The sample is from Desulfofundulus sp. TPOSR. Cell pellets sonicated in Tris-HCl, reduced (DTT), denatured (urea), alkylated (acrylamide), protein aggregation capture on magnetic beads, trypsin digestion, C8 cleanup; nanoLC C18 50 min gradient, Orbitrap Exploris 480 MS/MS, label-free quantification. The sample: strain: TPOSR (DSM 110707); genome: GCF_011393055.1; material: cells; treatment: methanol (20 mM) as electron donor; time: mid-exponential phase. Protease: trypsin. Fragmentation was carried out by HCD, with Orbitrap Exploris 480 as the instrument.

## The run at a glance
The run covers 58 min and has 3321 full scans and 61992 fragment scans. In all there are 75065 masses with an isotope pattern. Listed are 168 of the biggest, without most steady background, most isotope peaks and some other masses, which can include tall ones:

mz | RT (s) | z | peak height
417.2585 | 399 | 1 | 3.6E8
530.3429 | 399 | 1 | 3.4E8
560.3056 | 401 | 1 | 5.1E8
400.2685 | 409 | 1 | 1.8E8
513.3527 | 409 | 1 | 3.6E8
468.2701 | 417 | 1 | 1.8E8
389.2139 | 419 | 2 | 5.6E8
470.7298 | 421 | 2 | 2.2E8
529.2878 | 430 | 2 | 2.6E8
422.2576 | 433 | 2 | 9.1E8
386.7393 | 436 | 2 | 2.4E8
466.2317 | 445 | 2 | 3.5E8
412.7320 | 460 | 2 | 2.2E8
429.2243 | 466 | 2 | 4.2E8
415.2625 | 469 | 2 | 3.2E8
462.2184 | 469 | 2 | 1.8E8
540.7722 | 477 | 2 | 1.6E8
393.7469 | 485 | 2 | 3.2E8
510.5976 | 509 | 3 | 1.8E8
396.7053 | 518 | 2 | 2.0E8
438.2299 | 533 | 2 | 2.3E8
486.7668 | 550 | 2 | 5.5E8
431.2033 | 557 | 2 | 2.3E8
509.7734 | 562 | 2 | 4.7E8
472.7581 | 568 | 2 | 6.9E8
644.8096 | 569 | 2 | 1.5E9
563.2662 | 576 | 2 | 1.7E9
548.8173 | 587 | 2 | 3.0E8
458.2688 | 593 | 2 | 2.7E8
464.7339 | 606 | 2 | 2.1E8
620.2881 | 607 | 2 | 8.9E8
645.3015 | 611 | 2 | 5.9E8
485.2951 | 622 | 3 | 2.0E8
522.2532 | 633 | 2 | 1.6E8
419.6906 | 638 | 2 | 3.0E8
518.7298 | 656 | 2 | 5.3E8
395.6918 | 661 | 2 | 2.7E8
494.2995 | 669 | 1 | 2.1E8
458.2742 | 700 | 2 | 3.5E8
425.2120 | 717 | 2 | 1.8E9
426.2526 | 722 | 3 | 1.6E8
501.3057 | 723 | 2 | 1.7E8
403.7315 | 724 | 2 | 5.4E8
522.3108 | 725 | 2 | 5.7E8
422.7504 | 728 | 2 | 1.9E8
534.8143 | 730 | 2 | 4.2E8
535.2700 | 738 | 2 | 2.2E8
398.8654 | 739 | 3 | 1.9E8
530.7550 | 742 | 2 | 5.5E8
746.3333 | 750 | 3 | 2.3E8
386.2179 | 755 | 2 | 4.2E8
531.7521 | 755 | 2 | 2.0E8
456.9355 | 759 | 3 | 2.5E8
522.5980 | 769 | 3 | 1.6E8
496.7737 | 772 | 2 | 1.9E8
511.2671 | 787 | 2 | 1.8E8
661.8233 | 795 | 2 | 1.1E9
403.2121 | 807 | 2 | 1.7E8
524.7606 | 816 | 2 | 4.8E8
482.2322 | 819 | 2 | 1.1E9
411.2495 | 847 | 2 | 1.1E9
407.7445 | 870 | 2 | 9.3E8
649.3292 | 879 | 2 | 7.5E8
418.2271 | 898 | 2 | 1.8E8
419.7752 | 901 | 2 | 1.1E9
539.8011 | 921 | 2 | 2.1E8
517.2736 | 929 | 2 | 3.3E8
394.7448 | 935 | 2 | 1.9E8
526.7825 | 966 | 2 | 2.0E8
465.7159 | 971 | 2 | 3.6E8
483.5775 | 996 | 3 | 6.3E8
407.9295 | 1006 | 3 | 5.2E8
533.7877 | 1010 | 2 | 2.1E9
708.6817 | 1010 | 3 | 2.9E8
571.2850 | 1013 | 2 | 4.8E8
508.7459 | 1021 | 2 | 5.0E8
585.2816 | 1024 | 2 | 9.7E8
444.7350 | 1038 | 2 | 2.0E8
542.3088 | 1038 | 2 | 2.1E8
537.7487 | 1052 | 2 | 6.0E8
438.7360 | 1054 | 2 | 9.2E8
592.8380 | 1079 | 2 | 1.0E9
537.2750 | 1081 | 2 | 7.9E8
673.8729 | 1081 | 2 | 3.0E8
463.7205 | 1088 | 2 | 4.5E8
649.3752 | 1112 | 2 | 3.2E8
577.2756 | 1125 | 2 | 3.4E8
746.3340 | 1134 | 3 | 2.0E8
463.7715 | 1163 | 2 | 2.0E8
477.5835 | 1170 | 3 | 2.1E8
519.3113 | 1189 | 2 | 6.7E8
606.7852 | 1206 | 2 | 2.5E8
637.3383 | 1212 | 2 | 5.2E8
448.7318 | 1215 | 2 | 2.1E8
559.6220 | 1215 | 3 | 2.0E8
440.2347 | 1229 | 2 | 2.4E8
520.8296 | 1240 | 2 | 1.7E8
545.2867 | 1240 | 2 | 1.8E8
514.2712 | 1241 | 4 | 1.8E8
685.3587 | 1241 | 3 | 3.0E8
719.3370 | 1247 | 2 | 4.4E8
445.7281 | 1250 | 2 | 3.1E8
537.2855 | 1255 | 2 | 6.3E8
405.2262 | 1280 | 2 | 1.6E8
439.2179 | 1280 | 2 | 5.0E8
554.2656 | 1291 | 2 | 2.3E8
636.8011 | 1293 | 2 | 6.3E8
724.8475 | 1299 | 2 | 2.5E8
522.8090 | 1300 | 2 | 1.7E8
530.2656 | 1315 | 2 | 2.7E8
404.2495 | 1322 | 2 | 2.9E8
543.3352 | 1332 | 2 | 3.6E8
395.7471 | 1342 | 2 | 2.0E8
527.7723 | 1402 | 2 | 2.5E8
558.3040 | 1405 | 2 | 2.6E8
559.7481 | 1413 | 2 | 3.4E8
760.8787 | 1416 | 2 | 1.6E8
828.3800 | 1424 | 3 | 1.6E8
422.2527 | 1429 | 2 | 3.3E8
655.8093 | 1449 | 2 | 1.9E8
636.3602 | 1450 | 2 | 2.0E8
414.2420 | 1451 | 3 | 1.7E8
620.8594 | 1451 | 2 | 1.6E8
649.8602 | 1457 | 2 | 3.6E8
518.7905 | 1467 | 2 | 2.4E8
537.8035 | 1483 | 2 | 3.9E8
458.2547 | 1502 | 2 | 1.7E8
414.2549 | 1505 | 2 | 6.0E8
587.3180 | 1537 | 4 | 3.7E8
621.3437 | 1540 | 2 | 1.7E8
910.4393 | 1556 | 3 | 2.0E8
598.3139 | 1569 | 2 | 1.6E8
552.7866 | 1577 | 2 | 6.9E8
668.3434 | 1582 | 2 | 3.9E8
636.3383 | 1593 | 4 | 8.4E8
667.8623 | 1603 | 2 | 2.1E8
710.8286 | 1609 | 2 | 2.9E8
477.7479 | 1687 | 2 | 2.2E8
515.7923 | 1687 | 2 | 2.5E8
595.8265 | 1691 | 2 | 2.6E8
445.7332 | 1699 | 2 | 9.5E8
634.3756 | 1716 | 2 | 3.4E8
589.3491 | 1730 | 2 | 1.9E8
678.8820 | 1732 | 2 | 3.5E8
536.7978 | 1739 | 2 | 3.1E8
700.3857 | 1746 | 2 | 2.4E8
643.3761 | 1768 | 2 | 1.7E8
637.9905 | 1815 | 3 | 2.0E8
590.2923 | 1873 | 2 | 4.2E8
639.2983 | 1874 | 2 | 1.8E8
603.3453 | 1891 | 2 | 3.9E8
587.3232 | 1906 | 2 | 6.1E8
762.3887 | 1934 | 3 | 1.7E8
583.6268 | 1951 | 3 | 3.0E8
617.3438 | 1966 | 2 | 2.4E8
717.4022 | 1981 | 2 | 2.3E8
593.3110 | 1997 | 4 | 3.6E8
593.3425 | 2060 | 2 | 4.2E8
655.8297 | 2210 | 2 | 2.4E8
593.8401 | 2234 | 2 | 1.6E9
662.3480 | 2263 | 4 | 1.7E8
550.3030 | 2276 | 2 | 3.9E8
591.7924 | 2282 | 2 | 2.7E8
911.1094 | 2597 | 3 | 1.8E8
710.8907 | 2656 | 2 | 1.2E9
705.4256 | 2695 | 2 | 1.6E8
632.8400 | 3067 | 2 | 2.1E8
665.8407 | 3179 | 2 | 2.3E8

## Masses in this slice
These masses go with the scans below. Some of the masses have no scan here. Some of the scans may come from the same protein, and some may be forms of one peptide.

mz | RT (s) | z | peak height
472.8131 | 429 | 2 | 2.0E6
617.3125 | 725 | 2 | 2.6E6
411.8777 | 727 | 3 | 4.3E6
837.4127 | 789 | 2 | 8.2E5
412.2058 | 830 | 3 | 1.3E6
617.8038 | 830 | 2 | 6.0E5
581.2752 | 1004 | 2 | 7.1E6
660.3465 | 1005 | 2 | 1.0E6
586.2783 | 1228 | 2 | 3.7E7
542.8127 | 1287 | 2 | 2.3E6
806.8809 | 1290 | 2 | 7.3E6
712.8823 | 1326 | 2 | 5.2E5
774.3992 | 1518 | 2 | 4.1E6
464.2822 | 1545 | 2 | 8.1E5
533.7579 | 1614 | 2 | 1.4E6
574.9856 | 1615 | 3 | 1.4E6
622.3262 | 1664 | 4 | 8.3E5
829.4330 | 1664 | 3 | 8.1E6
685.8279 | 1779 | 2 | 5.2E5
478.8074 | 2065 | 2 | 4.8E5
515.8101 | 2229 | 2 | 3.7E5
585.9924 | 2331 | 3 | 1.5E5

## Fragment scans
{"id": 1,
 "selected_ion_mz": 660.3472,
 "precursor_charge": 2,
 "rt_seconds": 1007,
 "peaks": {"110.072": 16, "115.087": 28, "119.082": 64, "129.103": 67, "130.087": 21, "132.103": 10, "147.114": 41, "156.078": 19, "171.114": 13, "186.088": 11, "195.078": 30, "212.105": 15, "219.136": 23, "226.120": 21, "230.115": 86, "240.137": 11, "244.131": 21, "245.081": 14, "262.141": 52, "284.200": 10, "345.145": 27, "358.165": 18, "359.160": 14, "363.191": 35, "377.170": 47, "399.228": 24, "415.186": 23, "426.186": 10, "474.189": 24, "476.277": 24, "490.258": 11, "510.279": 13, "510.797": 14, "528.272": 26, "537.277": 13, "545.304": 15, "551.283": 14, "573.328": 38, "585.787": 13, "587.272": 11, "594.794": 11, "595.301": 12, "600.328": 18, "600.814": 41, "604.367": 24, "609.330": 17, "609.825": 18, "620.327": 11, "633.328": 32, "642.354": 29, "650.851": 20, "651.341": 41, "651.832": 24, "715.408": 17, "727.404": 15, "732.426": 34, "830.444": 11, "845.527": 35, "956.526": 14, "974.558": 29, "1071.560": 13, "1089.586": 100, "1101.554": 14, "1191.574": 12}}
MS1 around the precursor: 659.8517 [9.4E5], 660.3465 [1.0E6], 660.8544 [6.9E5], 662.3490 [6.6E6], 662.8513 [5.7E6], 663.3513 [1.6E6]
Top candidate: TQDEIQKLTDK selected as M+1 (90%)
Matched peaks: {"147.114": "y1", "262.141": "y2", "363.191": "y3", "476.277": "y4", "604.367": "y5", "732.426": "y6", "845.527": "y7", "974.558": "y8", "1089.586": "y9", "545.304": "y9^2+", "609.330": "y10^2+", "230.115": "b2", "345.145": "b3", "474.189": "b4", "587.272": "b5", "956.526": "b8", "129.103": "y1-H2O", "130.087": "y1-NH3", "244.131": "y2-H2O", "715.408": "y6-NH3", "1071.560": "y9-H2O", "600.328": "y10-H2O^2+", "600.814": "y10-NH3^2+", "212.105": "b2-H2O", "650.851": "precursor-H2O^2+", "651.341": "precursor-NH3^2+", "245.081": "int DE", "358.165": "int DEI"}

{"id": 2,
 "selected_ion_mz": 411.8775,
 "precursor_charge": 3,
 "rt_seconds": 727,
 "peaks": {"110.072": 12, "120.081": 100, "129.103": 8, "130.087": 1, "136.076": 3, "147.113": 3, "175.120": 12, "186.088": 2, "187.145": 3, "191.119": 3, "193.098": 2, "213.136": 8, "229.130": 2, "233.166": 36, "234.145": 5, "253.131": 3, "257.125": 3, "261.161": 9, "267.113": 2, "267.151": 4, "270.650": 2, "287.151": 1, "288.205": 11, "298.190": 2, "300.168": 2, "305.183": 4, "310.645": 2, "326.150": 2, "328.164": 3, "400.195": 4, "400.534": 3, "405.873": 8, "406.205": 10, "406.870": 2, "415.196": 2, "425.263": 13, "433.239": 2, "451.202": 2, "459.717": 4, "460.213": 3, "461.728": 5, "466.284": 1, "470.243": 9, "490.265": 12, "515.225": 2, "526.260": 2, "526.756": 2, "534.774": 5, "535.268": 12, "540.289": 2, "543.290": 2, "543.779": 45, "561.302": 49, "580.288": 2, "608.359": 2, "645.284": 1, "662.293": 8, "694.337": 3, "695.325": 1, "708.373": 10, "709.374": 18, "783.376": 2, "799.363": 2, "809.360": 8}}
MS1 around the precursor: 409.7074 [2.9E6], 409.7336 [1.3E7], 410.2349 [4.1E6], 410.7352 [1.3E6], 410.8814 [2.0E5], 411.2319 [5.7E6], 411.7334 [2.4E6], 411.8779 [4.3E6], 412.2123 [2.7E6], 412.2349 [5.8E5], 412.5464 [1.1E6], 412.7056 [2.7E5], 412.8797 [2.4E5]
Top candidate: FFRENDHIR (99%)
Matched peaks: {"175.120": "y1", "288.205": "y2", "425.263": "y3", "213.136": "y3^2+", "540.289": "y4", "270.650": "y4^2+", "783.376": "y6", "470.243": "y7^2+", "543.779": "y8^2+", "580.288": "b4", "694.337": "b5", "809.360": "b6", "461.728": "y7-NH3^2+", "534.774": "y8-H2O^2+", "535.268": "y8-NH3^2+", "433.239": "b3-H2O", "267.151": "a2", "405.873": "precursor-H2O^3+", "406.205": "precursor-NH3^3+", "400.195": "int REN", "515.225": "int REND", "110.072": "imm. H", "120.081": "imm. F"}

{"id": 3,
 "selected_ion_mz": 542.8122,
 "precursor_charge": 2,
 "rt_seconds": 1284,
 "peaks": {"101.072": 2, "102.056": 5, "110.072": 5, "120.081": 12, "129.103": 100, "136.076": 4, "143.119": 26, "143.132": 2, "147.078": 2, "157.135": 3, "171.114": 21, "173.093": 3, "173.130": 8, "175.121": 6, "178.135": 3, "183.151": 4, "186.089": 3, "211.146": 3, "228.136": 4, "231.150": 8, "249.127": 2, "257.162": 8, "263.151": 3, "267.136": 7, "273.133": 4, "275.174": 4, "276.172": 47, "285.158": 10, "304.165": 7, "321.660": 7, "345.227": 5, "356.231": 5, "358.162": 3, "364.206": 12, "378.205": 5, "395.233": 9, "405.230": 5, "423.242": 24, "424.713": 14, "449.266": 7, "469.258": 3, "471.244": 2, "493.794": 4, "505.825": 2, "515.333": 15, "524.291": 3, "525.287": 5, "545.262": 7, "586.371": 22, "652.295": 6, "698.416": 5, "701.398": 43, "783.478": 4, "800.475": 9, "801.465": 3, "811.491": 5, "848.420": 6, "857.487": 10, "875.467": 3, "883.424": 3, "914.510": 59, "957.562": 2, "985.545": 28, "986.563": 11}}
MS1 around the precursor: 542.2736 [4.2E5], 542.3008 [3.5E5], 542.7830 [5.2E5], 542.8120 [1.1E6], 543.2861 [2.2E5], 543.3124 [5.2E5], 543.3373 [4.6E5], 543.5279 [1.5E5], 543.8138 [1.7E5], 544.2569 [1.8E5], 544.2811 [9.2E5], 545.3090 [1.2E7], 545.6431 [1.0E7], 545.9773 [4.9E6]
Top candidate: VAGGVDAGLGIR (99%)
Matched peaks: {"175.121": "y1", "345.227": "y3", "515.333": "y5", "586.371": "y6", "701.398": "y7", "800.475": "y8", "857.487": "y9", "914.510": "y10", "985.545": "y11", "171.114": "b2", "228.136": "b3", "285.158": "b4", "143.119": "a2", "257.162": "a4", "186.089": "int AGG"}

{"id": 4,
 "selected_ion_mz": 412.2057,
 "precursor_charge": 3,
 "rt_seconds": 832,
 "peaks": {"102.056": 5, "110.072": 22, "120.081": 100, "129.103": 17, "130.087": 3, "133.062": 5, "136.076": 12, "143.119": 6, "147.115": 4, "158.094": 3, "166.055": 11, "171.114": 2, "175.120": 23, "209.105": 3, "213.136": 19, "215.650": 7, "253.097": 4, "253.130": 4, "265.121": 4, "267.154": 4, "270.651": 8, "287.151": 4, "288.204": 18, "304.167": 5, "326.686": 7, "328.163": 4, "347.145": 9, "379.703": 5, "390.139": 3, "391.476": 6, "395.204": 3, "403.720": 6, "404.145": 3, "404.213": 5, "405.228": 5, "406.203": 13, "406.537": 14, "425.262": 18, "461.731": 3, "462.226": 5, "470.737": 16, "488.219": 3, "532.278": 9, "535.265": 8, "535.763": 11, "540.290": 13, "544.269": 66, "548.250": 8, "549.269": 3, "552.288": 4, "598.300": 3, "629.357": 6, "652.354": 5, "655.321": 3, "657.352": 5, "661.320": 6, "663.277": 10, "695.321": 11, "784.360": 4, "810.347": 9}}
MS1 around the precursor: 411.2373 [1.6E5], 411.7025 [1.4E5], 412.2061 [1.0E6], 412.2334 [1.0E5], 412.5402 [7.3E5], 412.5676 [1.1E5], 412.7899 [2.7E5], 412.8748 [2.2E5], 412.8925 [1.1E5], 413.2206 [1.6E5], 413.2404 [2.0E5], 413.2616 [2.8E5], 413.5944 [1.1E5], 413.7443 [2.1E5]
Against scan 2, the neutral mass is about 0.98 Da heavier. The peaks in common include scan 2's y1, y2, y3, y3^2+, y4 and y4^2+. Moved by the same mass, divided by the ion's charge: scan 2's b5 to 695.321, b6 to 810.347, y6 to 784.360, y7^2+ to 470.737, y8^2+ to 544.269.
Top candidate: FFREN[Deamidated]DHIR (99%)
Matched peaks: {"175.120": "y1", "288.204": "y2", "425.262": "y3", "213.136": "y3^2+", "540.290": "y4", "270.651": "y4^2+", "655.321": "y5", "328.163": "y5^2+", "784.360": "y6", "470.737": "y7^2+", "544.269": "y8^2+", "695.321": "b5", "810.347": "b6", "158.094": "y1-NH3", "461.731": "y7-H2O^2+", "462.226": "y7-NH3^2+", "535.265": "y8-H2O^2+", "535.763": "y8-NH3^2+", "267.154": "a2", "406.203": "precursor-H2O^3+", "253.097": "int DH", "548.250": "int FREN[Deamidated]", "102.056": "imm. E", "110.072": "imm. H", "120.081": "imm. F", "406.537": "precursor-H2O^3+ iso1"}

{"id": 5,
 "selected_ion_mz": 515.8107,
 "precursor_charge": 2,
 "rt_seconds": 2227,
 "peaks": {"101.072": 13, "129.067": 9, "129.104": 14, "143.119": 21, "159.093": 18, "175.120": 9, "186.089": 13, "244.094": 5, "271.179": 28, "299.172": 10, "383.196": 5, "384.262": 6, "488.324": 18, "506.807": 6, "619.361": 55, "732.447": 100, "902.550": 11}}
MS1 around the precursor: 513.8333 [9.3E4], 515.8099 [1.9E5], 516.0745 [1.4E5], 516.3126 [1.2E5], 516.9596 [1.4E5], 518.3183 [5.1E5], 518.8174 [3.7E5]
Top candidate: GAGIIMSLIR (99%)
Matched peaks: {"175.120": "y1", "488.324": "y4", "619.361": "y5", "732.447": "y6", "902.550": "y8", "129.067": "b2", "186.089": "b3", "299.172": "b4", "271.179": "y2-NH3", "384.262": "y3-NH3", "101.072": "a2", "506.807": "precursor-H2O^2+"}

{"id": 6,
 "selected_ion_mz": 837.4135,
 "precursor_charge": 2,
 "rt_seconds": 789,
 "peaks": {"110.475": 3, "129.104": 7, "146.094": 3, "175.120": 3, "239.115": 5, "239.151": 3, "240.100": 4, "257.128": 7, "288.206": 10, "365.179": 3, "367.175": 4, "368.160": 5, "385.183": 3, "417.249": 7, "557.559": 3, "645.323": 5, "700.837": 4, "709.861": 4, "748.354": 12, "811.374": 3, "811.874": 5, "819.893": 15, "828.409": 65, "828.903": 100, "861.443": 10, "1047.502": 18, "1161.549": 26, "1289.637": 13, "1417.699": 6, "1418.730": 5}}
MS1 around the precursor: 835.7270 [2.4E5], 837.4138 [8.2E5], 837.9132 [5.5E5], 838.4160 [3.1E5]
Top candidate: QQQKNGEISEDELR (99%)
Matched peaks: {"175.120": "y1", "288.206": "y2", "417.249": "y3", "748.354": "y6", "861.443": "y7", "1047.502": "y9", "1161.549": "y10", "1289.637": "y11", "645.323": "y11^2+", "1417.699": "y12", "257.128": "b2", "385.183": "b3", "700.837": "y12-NH3^2+", "239.115": "b2-H2O", "240.100": "b2-NH3", "367.175": "b3-H2O", "368.160": "b3-NH3", "828.409": "precursor-H2O^2+", "828.903": "precursor-NH3^2+"}

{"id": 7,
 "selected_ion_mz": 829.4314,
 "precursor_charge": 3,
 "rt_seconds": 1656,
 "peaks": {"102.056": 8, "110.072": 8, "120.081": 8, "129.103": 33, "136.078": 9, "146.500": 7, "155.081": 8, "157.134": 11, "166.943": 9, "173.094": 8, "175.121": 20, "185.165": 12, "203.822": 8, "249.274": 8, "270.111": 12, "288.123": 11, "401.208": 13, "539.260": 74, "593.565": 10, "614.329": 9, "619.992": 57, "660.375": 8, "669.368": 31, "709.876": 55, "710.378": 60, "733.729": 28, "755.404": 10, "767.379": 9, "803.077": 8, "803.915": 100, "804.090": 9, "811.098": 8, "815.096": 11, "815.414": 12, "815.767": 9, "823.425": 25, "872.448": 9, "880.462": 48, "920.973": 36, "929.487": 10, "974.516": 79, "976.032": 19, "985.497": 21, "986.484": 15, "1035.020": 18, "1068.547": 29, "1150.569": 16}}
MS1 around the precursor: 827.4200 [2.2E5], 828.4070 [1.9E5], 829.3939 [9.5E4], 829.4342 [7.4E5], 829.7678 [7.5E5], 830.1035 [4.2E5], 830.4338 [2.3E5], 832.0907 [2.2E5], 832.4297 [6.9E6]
Top candidate: GTELVEPGRELRPGDIIDYNSR (90%)
Matched peaks: {"175.121": "y1", "539.260": "y4", "767.379": "y6", "880.462": "y7", "709.876": "y12^2+", "929.487": "y16^2+", "733.729": "y19^3+", "288.123": "b3", "401.208": "b4", "1068.547": "b10", "669.368": "b12^2+", "803.915": "b15^2+", "974.516": "b18^2+", "872.448": "y15-NH3^2+", "920.973": "y16-NH3^2+", "985.497": "y17-NH3^2+", "1035.020": "y18-NH3^2+", "270.111": "b3-H2O", "660.375": "b12-H2O^2+", "823.425": "precursor-H2O^3+", "102.056": "imm. E", "136.078": "imm. Y", "710.378": "y12^2+ iso1"}

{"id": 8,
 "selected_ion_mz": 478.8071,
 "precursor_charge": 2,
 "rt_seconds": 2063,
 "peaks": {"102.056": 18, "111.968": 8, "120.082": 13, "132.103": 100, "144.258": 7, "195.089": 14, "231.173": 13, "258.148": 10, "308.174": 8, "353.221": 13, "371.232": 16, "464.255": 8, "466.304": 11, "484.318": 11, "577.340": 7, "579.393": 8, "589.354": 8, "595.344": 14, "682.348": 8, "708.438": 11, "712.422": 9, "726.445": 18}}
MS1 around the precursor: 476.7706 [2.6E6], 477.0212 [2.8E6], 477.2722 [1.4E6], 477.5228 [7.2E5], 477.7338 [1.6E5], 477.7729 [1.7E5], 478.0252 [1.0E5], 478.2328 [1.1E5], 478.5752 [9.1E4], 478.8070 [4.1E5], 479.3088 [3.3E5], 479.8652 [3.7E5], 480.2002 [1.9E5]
Top candidate: EKIILEVI (99%)
Matched peaks: {"132.103": "y1", "231.173": "y2", "258.148": "b2", "371.232": "b3", "484.318": "b4", "726.445": "b6", "353.221": "b3-H2O", "466.304": "b4-H2O", "579.393": "b5-H2O", "708.438": "b6-H2O", "102.056": "a1"}

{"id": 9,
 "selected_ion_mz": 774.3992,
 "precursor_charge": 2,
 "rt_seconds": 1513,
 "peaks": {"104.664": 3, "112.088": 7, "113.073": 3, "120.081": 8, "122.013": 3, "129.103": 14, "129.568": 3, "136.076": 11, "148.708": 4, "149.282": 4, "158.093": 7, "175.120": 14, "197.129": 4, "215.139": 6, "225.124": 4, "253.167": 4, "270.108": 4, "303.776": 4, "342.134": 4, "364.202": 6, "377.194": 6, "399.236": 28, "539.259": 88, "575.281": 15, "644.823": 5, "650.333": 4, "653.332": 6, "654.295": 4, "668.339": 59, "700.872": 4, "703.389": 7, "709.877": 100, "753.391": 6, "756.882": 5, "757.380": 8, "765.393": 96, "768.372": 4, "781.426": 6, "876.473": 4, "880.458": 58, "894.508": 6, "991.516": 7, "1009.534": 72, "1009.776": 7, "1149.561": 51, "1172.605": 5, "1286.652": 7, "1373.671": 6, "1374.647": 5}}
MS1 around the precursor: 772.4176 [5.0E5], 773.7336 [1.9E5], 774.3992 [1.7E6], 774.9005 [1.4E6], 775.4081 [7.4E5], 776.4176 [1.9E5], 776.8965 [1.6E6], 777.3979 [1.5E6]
Relative to scan 7, the neutral mass is about 938.49 Da lighter. Recurring here: scan 7's y1, y4, y7 and y12^2+.
Top candidate: ELRPGDIIDYNSR (99%)
Matched peaks: {"175.120": "y1", "539.259": "y4", "654.295": "y5", "880.458": "y7", "1149.561": "y10", "575.281": "y10^2+", "653.332": "y11^2+", "709.877": "y12^2+", "399.236": "b3", "668.339": "b6", "781.426": "b7", "894.508": "b8", "1009.534": "b9", "1172.605": "b10", "1286.652": "b11", "1373.671": "b12", "158.093": "y1-NH3", "644.823": "y11-NH3^2+", "700.872": "y12-H2O^2+", "225.124": "b2-H2O", "650.333": "b6-H2O", "991.516": "b9-H2O", "215.139": "a2", "765.393": "precursor-H2O^2+", "270.108": "int PGD", "112.088": "imm. R-NH3", "136.076": "imm. Y"}

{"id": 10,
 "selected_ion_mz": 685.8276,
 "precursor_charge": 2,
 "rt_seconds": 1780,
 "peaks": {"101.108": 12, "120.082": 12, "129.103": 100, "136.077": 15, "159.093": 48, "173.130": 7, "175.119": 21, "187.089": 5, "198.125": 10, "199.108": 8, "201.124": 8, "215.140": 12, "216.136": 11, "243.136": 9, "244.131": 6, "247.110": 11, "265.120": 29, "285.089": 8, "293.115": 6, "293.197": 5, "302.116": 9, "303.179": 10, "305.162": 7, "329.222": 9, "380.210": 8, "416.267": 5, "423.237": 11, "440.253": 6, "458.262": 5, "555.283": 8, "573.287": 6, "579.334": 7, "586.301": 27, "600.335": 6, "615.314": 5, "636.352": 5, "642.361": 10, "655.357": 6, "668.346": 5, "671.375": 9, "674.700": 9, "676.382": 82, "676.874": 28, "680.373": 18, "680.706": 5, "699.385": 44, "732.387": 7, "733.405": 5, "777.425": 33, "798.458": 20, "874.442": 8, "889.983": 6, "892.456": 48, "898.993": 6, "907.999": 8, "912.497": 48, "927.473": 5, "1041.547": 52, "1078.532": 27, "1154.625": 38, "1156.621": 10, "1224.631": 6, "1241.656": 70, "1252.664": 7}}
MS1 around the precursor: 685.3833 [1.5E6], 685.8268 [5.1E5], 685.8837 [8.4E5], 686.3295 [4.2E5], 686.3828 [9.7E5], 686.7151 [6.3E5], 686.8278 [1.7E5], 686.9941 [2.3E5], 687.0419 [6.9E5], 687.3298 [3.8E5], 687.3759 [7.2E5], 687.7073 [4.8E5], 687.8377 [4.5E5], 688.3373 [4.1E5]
Top candidate: EYWDTPYIQR (99%)
Matched peaks: {"175.119": "y1", "303.179": "y2", "416.267": "y3", "579.334": "y4", "676.382": "y5", "777.425": "y6", "892.456": "y7", "1078.532": "y8", "293.115": "b2", "380.210": "y6-H2O^2+", "874.442": "y7-H2O", "265.120": "a2", "136.077": "imm. Y", "159.093": "imm. W"}

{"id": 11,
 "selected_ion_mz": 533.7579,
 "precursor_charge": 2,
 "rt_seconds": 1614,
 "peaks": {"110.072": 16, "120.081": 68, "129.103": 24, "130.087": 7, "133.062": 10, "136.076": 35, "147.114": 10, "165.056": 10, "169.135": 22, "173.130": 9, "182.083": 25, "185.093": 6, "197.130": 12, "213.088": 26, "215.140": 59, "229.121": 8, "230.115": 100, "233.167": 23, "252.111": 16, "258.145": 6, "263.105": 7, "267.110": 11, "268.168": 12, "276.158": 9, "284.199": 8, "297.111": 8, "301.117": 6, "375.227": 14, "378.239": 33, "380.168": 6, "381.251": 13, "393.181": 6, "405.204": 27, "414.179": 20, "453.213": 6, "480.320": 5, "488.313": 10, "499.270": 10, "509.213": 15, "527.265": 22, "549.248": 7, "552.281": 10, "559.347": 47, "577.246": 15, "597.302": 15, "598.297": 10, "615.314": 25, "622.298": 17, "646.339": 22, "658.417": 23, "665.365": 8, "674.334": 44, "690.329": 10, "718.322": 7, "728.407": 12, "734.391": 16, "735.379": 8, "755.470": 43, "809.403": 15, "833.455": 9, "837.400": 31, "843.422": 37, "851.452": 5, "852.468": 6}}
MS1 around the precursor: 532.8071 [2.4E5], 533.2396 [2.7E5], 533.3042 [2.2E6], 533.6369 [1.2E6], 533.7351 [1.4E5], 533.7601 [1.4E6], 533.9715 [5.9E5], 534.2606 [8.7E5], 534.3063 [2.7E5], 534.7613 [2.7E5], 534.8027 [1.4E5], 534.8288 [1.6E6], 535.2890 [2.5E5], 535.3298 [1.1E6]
Top candidate: unassigned

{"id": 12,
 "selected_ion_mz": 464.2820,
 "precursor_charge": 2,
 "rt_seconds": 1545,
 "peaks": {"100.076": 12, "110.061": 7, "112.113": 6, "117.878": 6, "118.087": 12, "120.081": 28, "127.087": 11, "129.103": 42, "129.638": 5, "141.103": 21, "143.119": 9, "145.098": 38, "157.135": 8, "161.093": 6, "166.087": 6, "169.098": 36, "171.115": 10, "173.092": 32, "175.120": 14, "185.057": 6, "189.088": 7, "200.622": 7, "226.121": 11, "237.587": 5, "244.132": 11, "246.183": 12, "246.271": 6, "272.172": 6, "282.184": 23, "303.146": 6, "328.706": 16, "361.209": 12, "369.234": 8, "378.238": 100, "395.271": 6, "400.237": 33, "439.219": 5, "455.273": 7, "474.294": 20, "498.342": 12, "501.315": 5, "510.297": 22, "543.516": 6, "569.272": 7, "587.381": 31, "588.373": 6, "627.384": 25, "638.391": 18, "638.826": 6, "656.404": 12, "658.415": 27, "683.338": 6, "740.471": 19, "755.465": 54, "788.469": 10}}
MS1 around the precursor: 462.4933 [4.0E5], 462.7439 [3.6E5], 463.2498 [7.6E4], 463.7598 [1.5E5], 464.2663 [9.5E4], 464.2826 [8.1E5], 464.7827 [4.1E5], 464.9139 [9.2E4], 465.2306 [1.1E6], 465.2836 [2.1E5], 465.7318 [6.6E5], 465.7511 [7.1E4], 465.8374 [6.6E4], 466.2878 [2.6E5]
Top candidate: ATPALLDKV (99%)
Matched peaks: {"118.087": "y1", "246.183": "y2", "361.209": "y3", "474.294": "y4", "587.381": "y5", "658.415": "y6", "755.465": "y7", "378.238": "y7^2+", "173.092": "b2", "100.076": "y1-H2O", "369.234": "y7-H2O^2+", "145.098": "a2", "455.273": "precursor-H2O^2+", "141.103": "int PA-CO", "169.098": "int PA", "244.132": "int DK", "282.184": "int PAL", "510.297": "int PALLD", "638.391": "int PALLDK"}

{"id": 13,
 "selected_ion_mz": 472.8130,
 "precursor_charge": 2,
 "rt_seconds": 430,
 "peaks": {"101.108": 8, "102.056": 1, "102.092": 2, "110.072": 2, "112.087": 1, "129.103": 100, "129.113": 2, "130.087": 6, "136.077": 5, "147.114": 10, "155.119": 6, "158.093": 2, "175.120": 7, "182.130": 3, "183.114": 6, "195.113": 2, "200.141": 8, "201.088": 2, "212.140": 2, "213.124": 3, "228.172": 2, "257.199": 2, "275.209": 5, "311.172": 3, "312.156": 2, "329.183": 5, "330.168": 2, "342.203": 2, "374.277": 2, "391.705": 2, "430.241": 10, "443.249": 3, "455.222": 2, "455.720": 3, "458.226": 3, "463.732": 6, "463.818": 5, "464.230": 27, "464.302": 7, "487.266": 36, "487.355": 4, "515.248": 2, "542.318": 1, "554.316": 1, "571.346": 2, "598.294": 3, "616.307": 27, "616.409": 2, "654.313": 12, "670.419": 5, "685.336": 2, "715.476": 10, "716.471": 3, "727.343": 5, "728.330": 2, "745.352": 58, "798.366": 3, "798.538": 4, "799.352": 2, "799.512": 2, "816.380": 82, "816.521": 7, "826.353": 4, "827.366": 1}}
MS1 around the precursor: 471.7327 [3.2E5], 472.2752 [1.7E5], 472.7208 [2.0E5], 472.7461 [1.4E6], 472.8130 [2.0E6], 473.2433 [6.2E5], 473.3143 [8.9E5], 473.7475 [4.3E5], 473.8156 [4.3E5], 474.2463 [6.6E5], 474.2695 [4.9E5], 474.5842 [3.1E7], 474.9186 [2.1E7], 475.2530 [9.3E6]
Top candidate: KTVELVKK (90%)
Matched peaks: {"147.114": "y1", "275.209": "y2", "374.277": "y3", "487.355": "y4", "616.409": "y5", "715.476": "y6", "816.521": "y7", "571.346": "b5", "670.419": "b6", "129.103": "y1-H2O", "130.087": "y1-NH3", "257.199": "y2-H2O", "212.140": "b2-H2O", "213.124": "b2-NH3", "554.316": "b5-NH3", "101.108": "a1", "464.302": "precursor-NH3^2+", "102.056": "imm. E"}

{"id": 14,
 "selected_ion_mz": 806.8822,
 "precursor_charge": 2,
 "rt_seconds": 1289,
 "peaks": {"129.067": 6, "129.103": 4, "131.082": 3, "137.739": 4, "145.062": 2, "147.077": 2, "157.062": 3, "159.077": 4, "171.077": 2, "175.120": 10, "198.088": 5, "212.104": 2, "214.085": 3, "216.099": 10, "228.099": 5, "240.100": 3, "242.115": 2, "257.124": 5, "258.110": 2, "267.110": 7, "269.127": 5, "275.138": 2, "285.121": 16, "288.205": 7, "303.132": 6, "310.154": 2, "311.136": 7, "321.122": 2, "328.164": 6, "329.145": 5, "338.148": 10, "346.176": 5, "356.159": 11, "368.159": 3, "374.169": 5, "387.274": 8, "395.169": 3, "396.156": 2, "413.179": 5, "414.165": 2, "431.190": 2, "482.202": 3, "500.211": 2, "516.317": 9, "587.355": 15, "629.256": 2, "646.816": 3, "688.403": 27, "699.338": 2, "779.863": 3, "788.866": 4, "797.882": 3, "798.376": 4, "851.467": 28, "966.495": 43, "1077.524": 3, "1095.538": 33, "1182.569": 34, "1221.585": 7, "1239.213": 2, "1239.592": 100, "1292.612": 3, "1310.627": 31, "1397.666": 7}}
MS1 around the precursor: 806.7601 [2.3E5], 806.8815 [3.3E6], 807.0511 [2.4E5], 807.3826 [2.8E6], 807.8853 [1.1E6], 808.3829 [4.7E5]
Top candidate: AGSSAGSEDYTAEVIR (99%)
Matched peaks: {"175.120": "y1", "288.205": "y2", "387.274": "y3", "516.317": "y4", "587.355": "y5", "688.403": "y6", "851.467": "y7", "966.495": "y8", "1095.538": "y9", "1182.569": "y10", "1239.592": "y11", "1310.627": "y12", "1397.666": "y13", "699.338": "y13^2+", "129.067": "b2", "216.099": "b3", "303.132": "b4", "374.169": "b5", "431.190": "b6", "1077.524": "y9-H2O", "1221.585": "y11-H2O", "1292.612": "y12-H2O", "646.816": "y12-H2O^2+", "198.088": "b3-H2O", "285.121": "b4-H2O", "356.159": "b5-H2O", "413.179": "b6-H2O", "500.211": "b7-H2O", "629.256": "b8-H2O", "275.138": "a4", "346.176": "a5", "797.882": "precursor-H2O^2+", "131.082": "int SA-CO", "145.062": "int GS", "159.077": "int SA"}

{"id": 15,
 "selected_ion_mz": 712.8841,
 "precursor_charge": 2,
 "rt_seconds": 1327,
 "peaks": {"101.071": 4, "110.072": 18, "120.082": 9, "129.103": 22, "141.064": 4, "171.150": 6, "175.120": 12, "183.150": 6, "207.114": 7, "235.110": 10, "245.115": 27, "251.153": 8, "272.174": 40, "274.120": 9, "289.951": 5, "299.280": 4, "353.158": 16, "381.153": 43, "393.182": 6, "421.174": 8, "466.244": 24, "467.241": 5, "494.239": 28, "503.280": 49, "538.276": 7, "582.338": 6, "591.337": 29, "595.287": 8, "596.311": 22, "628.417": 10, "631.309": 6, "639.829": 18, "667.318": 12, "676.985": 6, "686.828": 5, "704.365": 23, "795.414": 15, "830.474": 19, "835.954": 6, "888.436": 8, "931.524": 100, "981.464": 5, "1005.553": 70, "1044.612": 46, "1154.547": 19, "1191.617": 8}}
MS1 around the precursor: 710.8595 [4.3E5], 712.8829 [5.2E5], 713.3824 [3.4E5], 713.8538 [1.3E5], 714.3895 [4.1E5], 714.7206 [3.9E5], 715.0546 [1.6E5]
Top candidate: GGEHITSDLAIGVR (99%)
Matched peaks: {"175.120": "y1", "628.417": "y6", "830.474": "y8", "931.524": "y9", "1044.612": "y10", "591.337": "y11^2+", "381.153": "b4", "494.239": "b5", "595.287": "b6", "981.464": "b10", "582.338": "y11-H2O^2+", "353.158": "a4", "466.244": "a5", "704.365": "precursor-NH3^2+", "251.153": "int HI", "110.072": "imm. H"}

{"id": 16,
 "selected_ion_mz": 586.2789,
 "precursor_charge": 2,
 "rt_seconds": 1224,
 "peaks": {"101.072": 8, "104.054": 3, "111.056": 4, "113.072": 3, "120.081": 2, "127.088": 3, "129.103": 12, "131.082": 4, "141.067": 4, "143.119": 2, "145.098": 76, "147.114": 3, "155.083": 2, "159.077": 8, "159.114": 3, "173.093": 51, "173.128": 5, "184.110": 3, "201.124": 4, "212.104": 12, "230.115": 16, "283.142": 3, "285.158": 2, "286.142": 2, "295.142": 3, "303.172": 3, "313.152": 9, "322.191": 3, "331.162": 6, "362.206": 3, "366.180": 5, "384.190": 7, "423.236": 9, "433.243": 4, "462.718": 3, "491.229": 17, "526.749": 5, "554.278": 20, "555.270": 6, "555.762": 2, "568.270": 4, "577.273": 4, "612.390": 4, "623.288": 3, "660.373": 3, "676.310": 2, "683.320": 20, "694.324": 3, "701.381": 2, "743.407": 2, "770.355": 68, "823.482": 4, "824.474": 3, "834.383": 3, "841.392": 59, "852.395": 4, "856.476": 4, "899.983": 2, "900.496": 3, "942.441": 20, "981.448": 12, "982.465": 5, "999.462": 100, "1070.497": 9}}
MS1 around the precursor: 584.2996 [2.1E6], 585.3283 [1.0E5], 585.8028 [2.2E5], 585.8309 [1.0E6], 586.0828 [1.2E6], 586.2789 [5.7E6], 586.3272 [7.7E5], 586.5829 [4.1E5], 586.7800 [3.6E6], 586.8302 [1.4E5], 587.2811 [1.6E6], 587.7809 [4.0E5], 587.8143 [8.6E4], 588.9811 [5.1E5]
Top candidate: not identified

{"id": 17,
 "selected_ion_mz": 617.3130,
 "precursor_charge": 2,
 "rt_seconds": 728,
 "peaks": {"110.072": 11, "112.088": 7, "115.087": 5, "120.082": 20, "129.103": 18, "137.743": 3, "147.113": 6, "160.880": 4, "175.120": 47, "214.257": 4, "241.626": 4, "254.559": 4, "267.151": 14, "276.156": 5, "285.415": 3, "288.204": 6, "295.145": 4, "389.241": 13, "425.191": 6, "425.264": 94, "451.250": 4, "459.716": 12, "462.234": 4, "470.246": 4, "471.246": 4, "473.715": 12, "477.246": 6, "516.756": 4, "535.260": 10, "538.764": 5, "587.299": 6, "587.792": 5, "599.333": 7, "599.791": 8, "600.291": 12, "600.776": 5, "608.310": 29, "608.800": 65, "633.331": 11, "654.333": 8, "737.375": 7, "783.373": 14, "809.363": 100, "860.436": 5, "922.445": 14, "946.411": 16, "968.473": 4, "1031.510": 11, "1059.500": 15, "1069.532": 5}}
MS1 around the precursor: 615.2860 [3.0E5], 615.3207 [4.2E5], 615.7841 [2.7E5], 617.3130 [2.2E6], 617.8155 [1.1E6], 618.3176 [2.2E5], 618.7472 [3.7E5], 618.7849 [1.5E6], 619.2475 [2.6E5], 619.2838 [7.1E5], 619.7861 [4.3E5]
The same neutral mass as scan 2, in a different charge state and at about the same time. The peaks in common include that scan's b6, y1, y2, y3, y6 and y7^2+.
Top candidate: FFRENDHIR (99%)
Matched peaks: {"175.120": "y1", "288.204": "y2", "425.264": "y3", "654.333": "y5", "783.373": "y6", "470.246": "y7^2+", "295.145": "b2", "451.250": "b3", "809.363": "b6", "946.411": "b7", "473.715": "b7^2+", "1059.500": "b8", "922.445": "y7-NH3", "1069.532": "y8-NH3", "535.260": "y8-NH3^2+", "267.151": "a2", "1031.510": "a8", "608.310": "precursor-H2O^2+", "608.800": "precursor-NH3^2+", "110.072": "imm. H", "112.088": "imm. R-NH3", "120.082": "imm. F"}

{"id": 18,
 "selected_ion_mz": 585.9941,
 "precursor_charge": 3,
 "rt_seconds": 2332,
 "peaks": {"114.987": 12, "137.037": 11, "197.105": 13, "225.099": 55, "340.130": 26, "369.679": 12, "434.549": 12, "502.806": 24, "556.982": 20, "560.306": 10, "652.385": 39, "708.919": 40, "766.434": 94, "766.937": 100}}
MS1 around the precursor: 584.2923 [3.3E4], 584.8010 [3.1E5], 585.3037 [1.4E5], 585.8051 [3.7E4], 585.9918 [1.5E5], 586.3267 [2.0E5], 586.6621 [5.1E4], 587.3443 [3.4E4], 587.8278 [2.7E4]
Top candidate: SHDIALDVLANYLRR (90%)
Matched peaks: {"502.806": "y8^2+", "652.385": "y11^2+", "708.919": "y12^2+", "766.434": "y13^2+", "556.982": "y14^3+", "225.099": "b2", "340.130": "b3", "197.105": "a2", "766.937": "y13^2+ iso1"}

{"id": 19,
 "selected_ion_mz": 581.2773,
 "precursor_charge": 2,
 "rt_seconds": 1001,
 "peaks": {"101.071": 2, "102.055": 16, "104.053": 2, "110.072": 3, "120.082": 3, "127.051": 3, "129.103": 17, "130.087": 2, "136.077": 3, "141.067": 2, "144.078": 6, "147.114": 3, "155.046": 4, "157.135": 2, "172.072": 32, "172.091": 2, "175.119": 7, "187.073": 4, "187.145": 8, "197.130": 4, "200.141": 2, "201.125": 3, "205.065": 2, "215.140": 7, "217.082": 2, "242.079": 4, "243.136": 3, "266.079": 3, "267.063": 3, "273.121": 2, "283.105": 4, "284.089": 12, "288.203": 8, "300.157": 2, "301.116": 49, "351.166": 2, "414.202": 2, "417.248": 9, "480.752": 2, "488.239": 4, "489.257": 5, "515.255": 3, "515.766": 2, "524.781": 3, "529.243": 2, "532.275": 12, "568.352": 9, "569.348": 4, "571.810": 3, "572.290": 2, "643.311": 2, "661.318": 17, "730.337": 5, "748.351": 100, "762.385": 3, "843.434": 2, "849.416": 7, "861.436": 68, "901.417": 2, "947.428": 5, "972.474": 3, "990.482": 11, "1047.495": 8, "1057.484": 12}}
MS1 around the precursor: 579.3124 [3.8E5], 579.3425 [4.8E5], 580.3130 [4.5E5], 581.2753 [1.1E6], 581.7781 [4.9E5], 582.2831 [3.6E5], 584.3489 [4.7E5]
Compared with scan 6, the neutral mass is about 512.27 Da lighter. Recurring here: that scan's y1, y2, y3, y6, y7 and y9.
Top candidate: NGEISEDELR (99%)
Matched peaks: {"175.119": "y1", "288.203": "y2", "417.248": "y3", "532.275": "y4", "661.318": "y5", "748.351": "y6", "861.436": "y7", "990.482": "y8", "1047.495": "y9", "172.072": "b2", "301.116": "b3", "414.202": "b4", "643.311": "y5-H2O", "730.337": "y6-H2O", "972.474": "y8-H2O", "155.046": "b2-NH3", "283.105": "b3-H2O", "284.089": "b3-NH3", "144.078": "a2", "273.121": "a3", "187.073": "int GE", "201.125": "int IS", "215.140": "int EI-CO", "217.082": "int SE", "243.136": "int EI", "300.157": "int GEI", "102.055": "imm. E"}

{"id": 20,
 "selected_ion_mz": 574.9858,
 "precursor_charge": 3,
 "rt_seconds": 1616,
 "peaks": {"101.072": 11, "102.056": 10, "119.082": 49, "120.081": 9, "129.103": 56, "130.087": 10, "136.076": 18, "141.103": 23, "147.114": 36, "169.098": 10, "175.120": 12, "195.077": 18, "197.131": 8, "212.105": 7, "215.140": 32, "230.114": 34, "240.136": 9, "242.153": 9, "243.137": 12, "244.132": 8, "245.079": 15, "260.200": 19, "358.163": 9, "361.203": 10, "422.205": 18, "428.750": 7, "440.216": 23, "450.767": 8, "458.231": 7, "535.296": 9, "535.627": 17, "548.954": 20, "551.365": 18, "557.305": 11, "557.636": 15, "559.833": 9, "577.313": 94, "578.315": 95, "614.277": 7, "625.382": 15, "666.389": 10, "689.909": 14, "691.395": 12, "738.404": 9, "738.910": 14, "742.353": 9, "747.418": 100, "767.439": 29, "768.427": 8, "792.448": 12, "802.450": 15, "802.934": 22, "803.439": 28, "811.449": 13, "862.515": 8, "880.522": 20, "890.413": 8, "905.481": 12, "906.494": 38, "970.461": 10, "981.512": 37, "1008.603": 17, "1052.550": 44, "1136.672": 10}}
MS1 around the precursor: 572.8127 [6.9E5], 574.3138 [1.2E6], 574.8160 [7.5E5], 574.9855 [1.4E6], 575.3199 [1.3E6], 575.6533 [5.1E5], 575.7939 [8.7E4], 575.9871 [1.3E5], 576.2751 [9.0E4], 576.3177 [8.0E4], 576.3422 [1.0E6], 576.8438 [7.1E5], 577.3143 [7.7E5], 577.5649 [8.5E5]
Top candidate: TQDEIQKLTDKYIK (99%)
Matched peaks: {"147.114": "y1", "260.200": "y2", "551.365": "y4", "666.389": "y5", "767.439": "y6", "880.522": "y7", "1008.603": "y8", "1136.672": "y9", "625.382": "y10^2+", "689.909": "y11^2+", "747.418": "y12^2+", "811.449": "y13^2+", "230.114": "b2", "129.103": "y1-H2O", "130.087": "y1-NH3", "862.515": "y7-H2O", "559.833": "y9-H2O^2+", "738.404": "y12-H2O^2+", "738.910": "y12-NH3^2+", "802.450": "y13-H2O^2+", "802.934": "y13-NH3^2+", "212.105": "b2-H2O", "358.163": "int DEI", "101.072": "imm. Q", "102.056": "imm. E", "136.076": "imm. Y", "803.439": "y13-NH3^2+ iso1"}

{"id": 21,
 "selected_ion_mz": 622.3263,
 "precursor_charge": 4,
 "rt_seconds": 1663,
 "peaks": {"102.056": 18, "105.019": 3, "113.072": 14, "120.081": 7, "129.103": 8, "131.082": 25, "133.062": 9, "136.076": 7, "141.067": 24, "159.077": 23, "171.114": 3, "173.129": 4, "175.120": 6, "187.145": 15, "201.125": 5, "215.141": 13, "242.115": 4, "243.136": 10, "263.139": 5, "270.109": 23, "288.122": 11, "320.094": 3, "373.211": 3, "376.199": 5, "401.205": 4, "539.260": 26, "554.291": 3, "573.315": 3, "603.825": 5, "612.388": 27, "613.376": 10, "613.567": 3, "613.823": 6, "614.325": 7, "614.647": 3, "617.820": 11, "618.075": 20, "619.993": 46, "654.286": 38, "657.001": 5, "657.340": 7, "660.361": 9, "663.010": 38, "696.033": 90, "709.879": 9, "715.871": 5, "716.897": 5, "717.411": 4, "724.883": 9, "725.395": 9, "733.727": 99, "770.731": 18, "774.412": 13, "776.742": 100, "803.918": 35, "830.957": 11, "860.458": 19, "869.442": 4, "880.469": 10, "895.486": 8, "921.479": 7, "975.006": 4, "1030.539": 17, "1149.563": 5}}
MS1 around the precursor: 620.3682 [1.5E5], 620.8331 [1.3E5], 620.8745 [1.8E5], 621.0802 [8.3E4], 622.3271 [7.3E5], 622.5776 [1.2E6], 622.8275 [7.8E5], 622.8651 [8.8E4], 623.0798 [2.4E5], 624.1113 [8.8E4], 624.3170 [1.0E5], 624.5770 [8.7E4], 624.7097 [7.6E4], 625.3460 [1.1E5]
The same neutral mass as scan 7, in a different charge state and at about the same time. The peaks in common include that scan's b3, b4, b15^2+, y1, y4, y7, y12^2+ and y19^3+.
Top candidate: GTELVEPGRELRPGDIIDYNSR (99%)
Matched peaks: {"175.120": "y1", "376.199": "y3", "539.260": "y4", "654.286": "y5", "880.469": "y7", "1149.563": "y10", "709.879": "y12^2+", "774.412": "y13^2+", "619.993": "y16^3+", "663.010": "y17^3+", "696.033": "y18^3+", "733.727": "y19^3+", "776.742": "y20^3+", "159.077": "b2", "288.122": "b3", "401.205": "b4", "803.918": "b15^2+", "860.458": "b16^2+", "141.067": "b2-H2O", "270.109": "b3-H2O", "921.479": "b9-H2O", "660.361": "b12-H2O^2+", "131.082": "a2", "373.211": "a4", "617.820": "precursor-H2O^4+", "618.075": "precursor-NH3^4+", "215.141": "int EL-CO", "243.136": "int EL", "102.056": "imm. E", "136.076": "imm. Y"}

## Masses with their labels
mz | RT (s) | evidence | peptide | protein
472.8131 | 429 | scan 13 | KTVELVKK | frr
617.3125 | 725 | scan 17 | FFRENDHIR | lexA
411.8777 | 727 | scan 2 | FFRENDHIR | lexA
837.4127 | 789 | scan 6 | QQQKNGEISEDELR | frr
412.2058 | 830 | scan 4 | FFREN[Deamidated]DHIR | lexA
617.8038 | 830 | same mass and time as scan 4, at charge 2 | FFREN[Deamidated]DHIR | lexA
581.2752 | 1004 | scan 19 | NGEISEDELR | frr
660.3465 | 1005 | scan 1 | TQDEIQKLTDK selected as M+1 | frr
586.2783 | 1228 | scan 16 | unassigned | -
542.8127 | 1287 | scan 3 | VAGGVDAGLGIR | Molybdopterin molybdenumtransferase (A0A6N7ILB3)
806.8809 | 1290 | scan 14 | AGSSAGSEDYTAEVIR | Molybdopterin molybdenumtransferase (A0A6N7ILB3)
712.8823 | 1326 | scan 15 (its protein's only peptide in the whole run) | GGEHITSDLAIGVR | ftsA (rests on one peptide)
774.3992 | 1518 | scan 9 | ELRPGDIIDYNSR | Molybdopterin molybdenumtransferase (A0A6N7ILB3)
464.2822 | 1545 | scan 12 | ATPALLDKV | frr
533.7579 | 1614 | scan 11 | unassigned | -
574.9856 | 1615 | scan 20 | TQDEIQKLTDKYIK | frr
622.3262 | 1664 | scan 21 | GTELVEPGRELRPGDIIDYNSR | Molybdopterin molybdenumtransferase (A0A6N7ILB3)
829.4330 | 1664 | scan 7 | GTELVEPGRELRPGDIIDYNSR | Molybdopterin molybdenumtransferase (A0A6N7ILB3)
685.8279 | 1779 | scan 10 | EYWDTPYIQR | a variant or close relative of Molybdopterin molybdenumtransferase (A0A6N7ILB3)
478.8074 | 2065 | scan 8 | EKIILEVI | lexA
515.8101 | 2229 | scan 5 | GAGIIMSLIR | Molybdopterin molybdenumtransferase (A0A6N7ILB3)
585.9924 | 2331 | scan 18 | SHDIALDVLANYLRR | Molybdopterin molybdenumtransferase (A0A6N7ILB3)

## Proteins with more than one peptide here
- Scans 1, 6, 12, 13, 19 and 20: 6 peptides of Ribosome-recycling factor (frr, A0A1M6B384, Desulfofundulus thermosubterraneus). These scans cover residues 16-23, 33-41, 142-155 and 157-170 of its 186 residues.
- Scans 2, 4, 8 and 17: 2 peptides of LexA repressor (lexA, A0A1M6BKH9, Desulfofundulus thermosubterraneus). These scans cover residues 9-16 and 165-173 of its 202 residues.
- Scans 3, 5, 7, 9, 10, 14, 18 and 21: 7 peptides of Molybdopterin molybdenumtransferase (GFC01_00415, A0A6N7ILB3, Desulfofundulus thermobenzoicus) or of its close relatives.